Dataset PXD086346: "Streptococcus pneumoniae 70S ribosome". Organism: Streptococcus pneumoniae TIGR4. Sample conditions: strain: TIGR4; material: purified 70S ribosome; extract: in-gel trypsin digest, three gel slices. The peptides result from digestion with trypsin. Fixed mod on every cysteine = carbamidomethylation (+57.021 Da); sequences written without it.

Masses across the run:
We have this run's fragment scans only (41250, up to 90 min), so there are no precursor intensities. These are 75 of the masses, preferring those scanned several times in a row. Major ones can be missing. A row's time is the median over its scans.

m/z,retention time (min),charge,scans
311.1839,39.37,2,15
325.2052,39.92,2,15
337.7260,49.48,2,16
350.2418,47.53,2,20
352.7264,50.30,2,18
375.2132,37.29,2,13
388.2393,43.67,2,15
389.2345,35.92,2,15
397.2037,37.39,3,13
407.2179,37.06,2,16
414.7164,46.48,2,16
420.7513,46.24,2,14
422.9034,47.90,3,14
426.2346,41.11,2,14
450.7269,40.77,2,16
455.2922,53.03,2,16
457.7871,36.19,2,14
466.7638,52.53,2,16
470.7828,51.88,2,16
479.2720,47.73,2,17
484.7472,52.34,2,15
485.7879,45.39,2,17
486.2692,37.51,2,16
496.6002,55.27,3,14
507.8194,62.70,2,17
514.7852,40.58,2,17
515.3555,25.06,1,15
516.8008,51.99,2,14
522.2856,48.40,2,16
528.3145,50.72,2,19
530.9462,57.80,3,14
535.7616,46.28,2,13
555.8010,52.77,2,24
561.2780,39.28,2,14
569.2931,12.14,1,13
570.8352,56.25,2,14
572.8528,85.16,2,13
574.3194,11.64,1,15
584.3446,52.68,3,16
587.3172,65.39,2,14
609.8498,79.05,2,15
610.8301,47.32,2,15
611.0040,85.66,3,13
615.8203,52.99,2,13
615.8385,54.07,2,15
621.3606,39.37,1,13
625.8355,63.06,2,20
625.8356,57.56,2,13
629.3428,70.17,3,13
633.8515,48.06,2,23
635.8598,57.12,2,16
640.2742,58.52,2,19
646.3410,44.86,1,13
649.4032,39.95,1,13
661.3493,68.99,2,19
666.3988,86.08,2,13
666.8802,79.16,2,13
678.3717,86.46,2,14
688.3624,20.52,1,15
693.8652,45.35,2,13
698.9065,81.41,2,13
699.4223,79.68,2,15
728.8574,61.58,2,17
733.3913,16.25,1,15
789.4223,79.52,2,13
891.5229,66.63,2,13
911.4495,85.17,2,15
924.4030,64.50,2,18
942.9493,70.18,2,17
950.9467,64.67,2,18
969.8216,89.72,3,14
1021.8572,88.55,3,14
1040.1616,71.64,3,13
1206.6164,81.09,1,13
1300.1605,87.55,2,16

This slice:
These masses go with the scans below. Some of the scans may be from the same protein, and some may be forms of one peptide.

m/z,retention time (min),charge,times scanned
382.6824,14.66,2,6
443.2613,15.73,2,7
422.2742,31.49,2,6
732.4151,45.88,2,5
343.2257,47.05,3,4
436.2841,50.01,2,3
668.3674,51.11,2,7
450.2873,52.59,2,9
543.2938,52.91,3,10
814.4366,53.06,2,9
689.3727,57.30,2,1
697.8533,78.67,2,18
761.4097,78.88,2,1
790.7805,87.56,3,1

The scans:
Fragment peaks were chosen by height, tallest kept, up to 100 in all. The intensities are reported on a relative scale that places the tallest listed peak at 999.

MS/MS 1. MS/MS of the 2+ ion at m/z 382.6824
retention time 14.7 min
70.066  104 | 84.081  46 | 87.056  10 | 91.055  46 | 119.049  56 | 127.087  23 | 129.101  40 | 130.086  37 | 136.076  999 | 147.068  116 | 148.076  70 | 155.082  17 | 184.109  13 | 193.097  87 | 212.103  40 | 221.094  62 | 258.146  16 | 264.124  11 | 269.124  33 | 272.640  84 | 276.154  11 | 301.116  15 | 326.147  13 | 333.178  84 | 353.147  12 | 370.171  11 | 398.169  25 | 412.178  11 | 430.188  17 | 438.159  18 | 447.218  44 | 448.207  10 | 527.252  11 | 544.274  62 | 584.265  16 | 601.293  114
Fragment matches:
P immonium	70.066
K-NH3 immonium	84.081
N immonium	87.056
int(GP-CO)	127.087
y1-H2O+	129.101
y1-NH3+	130.086
Y immonium	136.076
int(GP)	155.082
int(PN-CO)	184.109
a2+	193.097
int(PN)	212.103
b2+	221.094
y2-H2O+	258.146
y5-NH3++	264.124
int(GPN)	269.124
y5++	272.640
y2+	276.154
int(NGE)	301.116
int(GPNG)	326.147
y3+	333.178
int(PNGE)	398.169
y4-NH3+	430.188
y4+	447.218
y5-NH3+	527.252
y5+	544.274
y6-NH3+	584.265
y6+	601.293
Rank 1: YGPNGEK
How sure: very high

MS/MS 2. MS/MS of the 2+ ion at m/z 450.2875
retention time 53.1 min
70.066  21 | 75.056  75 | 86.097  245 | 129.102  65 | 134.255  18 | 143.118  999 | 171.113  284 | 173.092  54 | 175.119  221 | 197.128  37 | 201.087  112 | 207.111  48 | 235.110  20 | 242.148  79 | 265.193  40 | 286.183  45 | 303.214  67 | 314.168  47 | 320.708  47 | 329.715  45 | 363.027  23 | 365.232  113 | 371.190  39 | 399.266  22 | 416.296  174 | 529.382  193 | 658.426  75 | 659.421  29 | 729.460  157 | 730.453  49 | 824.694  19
Fragment matches:
L/I immonium	86.097
a2+	143.118
b2+	171.113
int(AE-CO)	173.092
y1+	175.119
int(AE)	201.087
b3+	242.148
y4++	265.193
y2-NH3+	286.183
y2+	303.214
int(IAE)	314.168
y5-H2O++	320.708
y5++	329.715
y6++	365.232
b4+	371.190
y3-NH3+	399.266
y3+	416.296
y4+	529.382
y5+	658.426
y6+	729.460
Rank 1: GIAEILKR
How sure: very high

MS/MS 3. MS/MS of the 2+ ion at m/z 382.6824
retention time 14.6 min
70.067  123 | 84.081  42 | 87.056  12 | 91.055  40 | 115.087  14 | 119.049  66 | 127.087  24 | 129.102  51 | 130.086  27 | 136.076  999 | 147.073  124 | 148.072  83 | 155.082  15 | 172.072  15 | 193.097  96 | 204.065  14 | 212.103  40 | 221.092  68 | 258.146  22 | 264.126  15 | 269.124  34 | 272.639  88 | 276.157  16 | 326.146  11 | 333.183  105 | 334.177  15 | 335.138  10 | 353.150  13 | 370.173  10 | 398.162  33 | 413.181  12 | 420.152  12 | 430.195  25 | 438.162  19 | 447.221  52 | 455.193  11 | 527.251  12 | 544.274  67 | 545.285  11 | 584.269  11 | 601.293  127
The same precursor as scan 1 and at about the same time. Shared peaks include that scan's b2+, y2+, y3+, y4+, y5+, y5++ and y6+.
Fragment matches:
P immonium	70.067
K-NH3 immonium	84.081
N immonium	87.056
int(GP-CO)	127.087
y1-H2O+	129.102
y1-NH3+	130.086
Y immonium	136.076
int(GP)	155.082
int(NG)	172.072
a2+	193.097
int(PN)	212.103
b2+	221.092
y2-H2O+	258.146
y5-NH3++	264.126
int(GPN)	269.124
y5++	272.639
y2+	276.157
int(GPNG)	326.146
y3+	333.183
y4-NH3+	430.195
y4+	447.221
y5-NH3+	527.251
y5+	544.274
y6-NH3+	584.269
y6+	601.293
Rank 1: YGPNGEK
How sure: very high

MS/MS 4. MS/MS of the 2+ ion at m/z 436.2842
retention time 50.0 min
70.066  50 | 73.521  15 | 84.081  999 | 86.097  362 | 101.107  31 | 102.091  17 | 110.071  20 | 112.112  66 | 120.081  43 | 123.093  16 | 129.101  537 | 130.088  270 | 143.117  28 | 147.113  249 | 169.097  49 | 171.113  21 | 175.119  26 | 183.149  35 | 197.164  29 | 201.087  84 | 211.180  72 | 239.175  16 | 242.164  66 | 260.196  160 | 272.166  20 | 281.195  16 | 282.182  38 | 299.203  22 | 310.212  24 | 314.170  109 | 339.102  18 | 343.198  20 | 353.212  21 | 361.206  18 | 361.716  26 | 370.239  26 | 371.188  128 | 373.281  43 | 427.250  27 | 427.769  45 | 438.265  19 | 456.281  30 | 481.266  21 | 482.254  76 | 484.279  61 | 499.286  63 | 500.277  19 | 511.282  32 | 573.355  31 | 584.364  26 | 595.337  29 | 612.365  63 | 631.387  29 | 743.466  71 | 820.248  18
Fragment matches:
K-NH3 immonium	84.081
L/I immonium	86.097
a1+	101.107
y1-H2O+	129.101
y1-NH3+	130.088
y1+	147.113
b2-NH3+	169.097
y2+	260.196
b3-H2O+	281.195
b3-NH3+	282.182
b3+	299.203
int(IAE)	314.170
b4-NH3+	353.212
b4+	370.239
int(GIAE)	371.188
y3+	373.281
p-NH3++	427.769
b5-NH3+	482.254
b5+	499.286
y5+	573.355
b6-NH3+	595.337
b6+	612.365
y7+	743.466
Rank 1: KGIAEILK
How sure: very high

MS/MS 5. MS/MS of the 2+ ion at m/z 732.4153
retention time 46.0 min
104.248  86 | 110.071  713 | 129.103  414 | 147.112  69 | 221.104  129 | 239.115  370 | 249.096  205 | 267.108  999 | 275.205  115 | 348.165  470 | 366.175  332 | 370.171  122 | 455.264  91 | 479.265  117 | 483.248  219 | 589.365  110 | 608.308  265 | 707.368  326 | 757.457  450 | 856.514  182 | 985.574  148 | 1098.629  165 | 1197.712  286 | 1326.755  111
Fragment matches:
H immonium	110.071
y1-H2O+	129.103
y1+	147.112
a2+	239.115
b2-H2O+	249.096
b2+	267.108
y2+	275.205
b3-H2O+	348.165
b3+	366.175
int(PASN)	370.171
b4+	479.265
y5+	589.365
b5+	608.308
b6+	707.368
y7+	757.457
y8+	856.514
y9+	985.574
y10+	1098.629
y11+	1197.712
y12+	1326.755
Rank 1: HEVLEVPASNIKK
How sure: very high

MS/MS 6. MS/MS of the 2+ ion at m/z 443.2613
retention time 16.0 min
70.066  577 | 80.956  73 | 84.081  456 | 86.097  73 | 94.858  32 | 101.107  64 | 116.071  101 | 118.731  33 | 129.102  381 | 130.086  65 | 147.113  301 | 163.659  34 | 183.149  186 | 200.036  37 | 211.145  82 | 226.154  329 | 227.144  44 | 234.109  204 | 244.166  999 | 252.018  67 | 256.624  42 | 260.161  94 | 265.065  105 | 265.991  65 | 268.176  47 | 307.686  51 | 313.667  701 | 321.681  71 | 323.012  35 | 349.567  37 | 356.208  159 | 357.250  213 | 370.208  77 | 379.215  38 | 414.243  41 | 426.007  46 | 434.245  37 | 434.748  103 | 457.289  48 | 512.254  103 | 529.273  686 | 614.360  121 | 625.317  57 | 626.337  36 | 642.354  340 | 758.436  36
Fragment matches:
P immonium	70.066
K-NH3 immonium	84.081
L/I immonium	86.097
a1+	101.107
y1-H2O+	129.102
y1-NH3+	130.086
y1+	147.113
int(LP-CO)	183.149
int(LP)	211.145
y2-H2O+	226.154
y2+	244.166
b4-NH3++	256.624
b2-NH3+	268.176
b5++	321.681
y3+	357.250
b6++	370.208
y6++	379.215
b3+	414.243
p-NH3++	434.748
b4-NH3+	512.254
b4+	529.273
a5+	614.360
b5+	642.354
Rank 1: KREDLPK
How sure: very high

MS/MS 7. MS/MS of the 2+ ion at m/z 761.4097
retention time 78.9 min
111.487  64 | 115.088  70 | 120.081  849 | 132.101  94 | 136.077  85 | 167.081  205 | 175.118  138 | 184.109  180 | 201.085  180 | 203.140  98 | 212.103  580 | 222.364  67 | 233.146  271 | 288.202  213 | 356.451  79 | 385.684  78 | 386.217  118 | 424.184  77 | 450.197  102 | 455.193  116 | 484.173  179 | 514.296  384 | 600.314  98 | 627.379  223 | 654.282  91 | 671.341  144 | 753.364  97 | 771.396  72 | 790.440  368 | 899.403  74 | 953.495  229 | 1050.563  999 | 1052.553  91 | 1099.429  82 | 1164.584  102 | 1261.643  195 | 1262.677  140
Fragment matches:
F immonium	120.081
Y immonium	136.077
y1+	175.118
int(PN-CO)	184.109
int(PN)	212.103
y2+	288.202
int(PYY)	424.184
y4+	514.296
y5+	627.379
y6+	790.440
y7+	953.495
y8+	1050.563
y9+	1164.584
y10+	1261.643
Rank 1: FLPNPYYLPELR
How sure: very high

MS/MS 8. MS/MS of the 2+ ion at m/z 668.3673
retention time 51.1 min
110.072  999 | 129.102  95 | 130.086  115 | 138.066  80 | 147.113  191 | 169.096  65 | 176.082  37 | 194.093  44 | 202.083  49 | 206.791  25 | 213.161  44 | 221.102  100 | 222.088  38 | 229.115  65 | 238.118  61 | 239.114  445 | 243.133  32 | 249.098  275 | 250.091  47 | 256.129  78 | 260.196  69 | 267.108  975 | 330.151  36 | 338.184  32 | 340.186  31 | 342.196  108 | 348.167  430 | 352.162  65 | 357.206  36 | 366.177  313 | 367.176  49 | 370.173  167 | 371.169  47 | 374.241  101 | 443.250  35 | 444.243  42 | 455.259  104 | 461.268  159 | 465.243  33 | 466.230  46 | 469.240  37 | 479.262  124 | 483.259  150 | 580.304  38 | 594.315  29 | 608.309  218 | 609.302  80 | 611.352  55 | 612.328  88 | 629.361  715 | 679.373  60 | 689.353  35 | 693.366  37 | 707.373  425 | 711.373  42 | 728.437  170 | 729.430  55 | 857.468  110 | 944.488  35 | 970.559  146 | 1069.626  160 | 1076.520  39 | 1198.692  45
Against scan 5, this peptide measures about 128.10 Da lighter. Recurring here: scan 5's b2+, b3+, b4+, b5+, b6+ and y1+. Shifted by that mass: scan 5's y5+ to 461.268 (y4+ here), y7+ to 629.361 (y6+ here), y9+ to 857.468 (y8+ here), y11+ to 1069.626 (y10+ here).
Fragment matches:
H immonium	110.072
y1-H2O+	129.102
y1-NH3+	130.086
y1+	147.113
int(PA)	169.096
int(SN)	202.083
int(VL)	213.161
int(PAS-H2O)	238.118
a2+	239.114
int(LE)	243.133
b2-H2O+	249.098
int(PAS)	256.129
y2+	260.196
b2+	267.108
a3+	338.184
b3-H2O+	348.167
b3+	366.177
int(PASN)	370.173
y3+	374.241
y4-NH3+	444.243
y4+	461.268
b4+	479.262
int(PASNI)	483.259
b5+	608.309
y6-H2O+	611.352
y6-NH3+	612.328
y6+	629.361
a6+	679.373
b6-H2O+	689.353
b6+	707.373
y7+	728.437
y8+	857.468
b9-H2O+	944.488
y9+	970.559
y10+	1069.626
Rank 1: HEVLEVPASNIK
How sure: very high

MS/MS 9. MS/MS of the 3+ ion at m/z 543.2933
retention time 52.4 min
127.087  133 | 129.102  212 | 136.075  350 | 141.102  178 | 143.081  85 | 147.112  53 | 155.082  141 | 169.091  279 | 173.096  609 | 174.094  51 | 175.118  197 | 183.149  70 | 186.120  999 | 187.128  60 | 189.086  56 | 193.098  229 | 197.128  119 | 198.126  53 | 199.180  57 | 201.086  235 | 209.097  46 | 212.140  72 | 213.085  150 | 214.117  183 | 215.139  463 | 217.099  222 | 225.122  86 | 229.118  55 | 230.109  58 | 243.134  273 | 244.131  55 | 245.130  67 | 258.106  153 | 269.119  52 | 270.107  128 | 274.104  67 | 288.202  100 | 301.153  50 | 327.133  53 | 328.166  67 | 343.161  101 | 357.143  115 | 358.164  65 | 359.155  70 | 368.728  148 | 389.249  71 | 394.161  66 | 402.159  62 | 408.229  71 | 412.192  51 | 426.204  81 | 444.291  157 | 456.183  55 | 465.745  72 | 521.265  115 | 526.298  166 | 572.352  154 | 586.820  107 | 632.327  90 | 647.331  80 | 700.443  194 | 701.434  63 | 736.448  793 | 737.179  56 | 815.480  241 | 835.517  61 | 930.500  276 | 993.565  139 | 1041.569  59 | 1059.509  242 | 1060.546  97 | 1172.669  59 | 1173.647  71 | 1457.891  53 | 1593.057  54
Fragment matches:
y1+	175.118
b2+	214.117
y2+	288.202
b3+	343.161
y4+	444.291
y8++	465.745
y9-H2O++	521.265
y5+	572.352
y10++	586.820
y6+	700.443
y7+	815.480
y8+	930.500
Rank 1: NVEIIEDDKQGVIR
How sure: very high
Looks chimeric with: AEGYSEGTVPLHTLR, 3+, precursor 543.95. Ions: b2+ 201.086, b3+ 258.106, y3+ 389.249, y6+ 736.448, y7+ 835.517

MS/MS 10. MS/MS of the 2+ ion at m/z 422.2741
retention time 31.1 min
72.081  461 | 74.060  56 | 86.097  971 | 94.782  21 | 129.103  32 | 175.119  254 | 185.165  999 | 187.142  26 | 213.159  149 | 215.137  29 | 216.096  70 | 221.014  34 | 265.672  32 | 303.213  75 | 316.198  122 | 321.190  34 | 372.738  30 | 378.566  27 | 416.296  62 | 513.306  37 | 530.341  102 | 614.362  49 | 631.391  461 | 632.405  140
Fragment matches:
V immonium	72.081
T immonium	74.060
L/I immonium	86.097
y1+	175.119
a2+	185.165
int(IT-CO)	187.142
b2+	213.159
int(IT)	215.137
int(TN)	216.096
y4++	265.672
y2+	303.213
y5++	316.198
y6++	372.738
y3+	416.296
y4-NH3+	513.306
y4+	530.341
y5-NH3+	614.362
y5+	631.391
Rank 1: VITNLKR
How sure: low
Also possible: VLTNLKR, low

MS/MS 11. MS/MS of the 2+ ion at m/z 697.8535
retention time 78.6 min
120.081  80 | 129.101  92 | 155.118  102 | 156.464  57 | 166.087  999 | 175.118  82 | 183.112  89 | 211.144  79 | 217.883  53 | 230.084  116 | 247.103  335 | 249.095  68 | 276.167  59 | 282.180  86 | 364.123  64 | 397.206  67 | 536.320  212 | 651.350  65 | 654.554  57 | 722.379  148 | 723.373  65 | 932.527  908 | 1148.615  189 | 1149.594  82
Fragment matches:
F immonium	120.081
y1+	175.118
b2-CH4SO+	183.112
int(PI)	211.144
y2+	276.167
int(PIA)	282.180
int(DPIA)	397.206
y4+	536.320
y5+	651.350
y6+	722.379
y8+	932.527
y10+	1148.615
Rank 1: VM[+15.9949]TDPIADFLTR
How sure: very high

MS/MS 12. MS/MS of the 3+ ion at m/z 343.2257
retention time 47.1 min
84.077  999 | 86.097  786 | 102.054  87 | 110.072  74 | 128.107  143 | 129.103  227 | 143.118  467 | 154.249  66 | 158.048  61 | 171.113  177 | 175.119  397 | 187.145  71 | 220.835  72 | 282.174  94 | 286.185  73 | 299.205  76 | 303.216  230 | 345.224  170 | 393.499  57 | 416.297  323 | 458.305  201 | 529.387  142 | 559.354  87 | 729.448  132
Compared with scan 2, the neutral mass is about 128.09 Da heavier. Recurring here: that scan's y1+, y2+, y3+, y4+ and y6+. Shifted by that mass: that scan's b2+ to 299.205 (b3+ here).
Fragment matches:
L/I immonium	86.097
E immonium	102.054
int(GI-CO)	143.118
int(GI)	171.113
y1+	175.119
y2-NH3+	286.185
b3+	299.205
y2+	303.216
y3+	416.297
y4+	529.387
y6+	729.448
Rank 1: KGIAEILKR
How sure: very high

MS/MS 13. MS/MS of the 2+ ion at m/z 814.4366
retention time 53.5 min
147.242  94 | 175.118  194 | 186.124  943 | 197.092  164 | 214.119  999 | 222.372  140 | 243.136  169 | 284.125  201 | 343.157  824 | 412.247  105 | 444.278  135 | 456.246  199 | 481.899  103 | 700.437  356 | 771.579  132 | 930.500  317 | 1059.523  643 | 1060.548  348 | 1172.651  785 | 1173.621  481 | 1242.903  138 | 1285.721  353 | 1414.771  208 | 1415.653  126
Same neutral mass as scan 9, at another charge. Recurring here: that scan's b2+, b3+, y1+, y6+ and y8+.
Fragment matches:
y1+	175.118
a2+	186.124
b2-NH3+	197.092
b2+	214.119
int(EI)	243.136
b3+	343.157
b4+	456.246
y6+	700.437
y8+	930.500
y9+	1059.523
y11+	1285.721
y12+	1414.771
Rank 1: NVEIIEDDKQGVIR
How sure: very high

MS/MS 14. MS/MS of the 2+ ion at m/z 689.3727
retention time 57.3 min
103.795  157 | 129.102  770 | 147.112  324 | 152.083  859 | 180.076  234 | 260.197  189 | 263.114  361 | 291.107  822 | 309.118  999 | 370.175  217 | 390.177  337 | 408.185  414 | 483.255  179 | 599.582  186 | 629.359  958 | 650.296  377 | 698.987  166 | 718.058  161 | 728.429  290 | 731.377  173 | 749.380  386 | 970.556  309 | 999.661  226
Compared with scan 8, the neutral mass is about 42.01 Da heavier. The peaks in common include scan 8's y1+, y2+, y6+, y7+ and y9+. Shifted by that mass: that scan's b2+ to 309.118, b3+ to 408.185, b6+ to 749.380.
Fragment matches:
y1-H2O+	129.102
y1+	147.112
a1+	152.083
b1+	180.076
y2+	260.197
b2-H2O+	291.107
b2+	309.118
b3-H2O+	390.177
b3+	408.185
int(PASNI)	483.255
y6+	629.359
y7+	728.429
b6-H2O+	731.377
b6+	749.380
y9+	970.556
Rank 1: [+42.0106]-HEVLEVPASNIK
How sure: high

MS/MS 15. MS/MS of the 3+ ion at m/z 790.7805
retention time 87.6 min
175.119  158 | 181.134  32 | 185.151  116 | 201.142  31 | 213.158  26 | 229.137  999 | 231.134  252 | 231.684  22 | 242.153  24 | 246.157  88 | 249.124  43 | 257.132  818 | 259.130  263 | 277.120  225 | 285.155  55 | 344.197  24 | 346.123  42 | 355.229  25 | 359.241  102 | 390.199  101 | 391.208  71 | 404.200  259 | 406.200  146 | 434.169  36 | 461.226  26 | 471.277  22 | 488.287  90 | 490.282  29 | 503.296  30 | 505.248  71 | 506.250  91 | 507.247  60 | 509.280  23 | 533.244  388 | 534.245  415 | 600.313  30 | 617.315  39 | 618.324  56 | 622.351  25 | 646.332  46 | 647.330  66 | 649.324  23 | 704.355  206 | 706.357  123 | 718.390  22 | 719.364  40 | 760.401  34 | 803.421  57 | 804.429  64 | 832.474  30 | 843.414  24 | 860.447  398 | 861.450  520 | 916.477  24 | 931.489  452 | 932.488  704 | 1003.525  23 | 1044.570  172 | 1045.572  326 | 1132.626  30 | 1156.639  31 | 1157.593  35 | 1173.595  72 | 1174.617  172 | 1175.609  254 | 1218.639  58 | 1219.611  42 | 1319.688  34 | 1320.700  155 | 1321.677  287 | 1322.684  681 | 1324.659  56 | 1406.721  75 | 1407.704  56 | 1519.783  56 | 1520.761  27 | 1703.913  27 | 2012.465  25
Fragment matches:
y1+	175.119
b2+	213.158
y2+	246.157
y4+	503.296
y5-H2O+	600.313
y5+	618.324
y6+	719.364
y14++	760.401
y11+	1218.639
y12+	1319.688
y13+	1406.721
y14+	1519.783
y16+	1703.913
Rank 1: VLNGLGIAILSTSEGLLTDKEAR
How sure: high

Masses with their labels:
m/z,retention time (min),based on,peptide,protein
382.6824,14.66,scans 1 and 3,YGPNGEK,rpsH
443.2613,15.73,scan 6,KREDLPK,rpsH
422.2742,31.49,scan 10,VITNLKR (I or L uncertain),rpsH
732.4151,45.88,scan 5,HEVLEVPASNIKK,rpsH
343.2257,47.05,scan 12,KGIAEILKR,rpsH
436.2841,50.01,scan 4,KGIAEILK,rpsH
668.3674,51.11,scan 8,HEVLEVPASNIK,rpsH
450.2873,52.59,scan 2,GIAEILKR,rpsH
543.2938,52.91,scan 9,NVEIIEDDKQGVIR,rpsH
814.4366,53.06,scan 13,NVEIIEDDKQGVIR,rpsH
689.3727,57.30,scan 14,[+42.0106]-HEVLEVPASNIK,rpsH
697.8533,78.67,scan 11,VM[+15.9949]TDPIADFLTR,rpsH
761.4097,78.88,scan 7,FLPNPYYLPELR,SP_1566 (or a close relative)
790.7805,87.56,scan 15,VLNGLGIAILSTSEGLLTDKEAR,rpsH

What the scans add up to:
- Scans 1, 2, 3, 4, 5, 6, 8, 9, 10, 11, 12, 13, 14 and 15: 11 peptides of Small ribosomal subunit protein uS8 (rpsH, P66632). These scans cover residues 2-13, 22-42, 48-61, 66-79 and 90-119 of its 132 residues.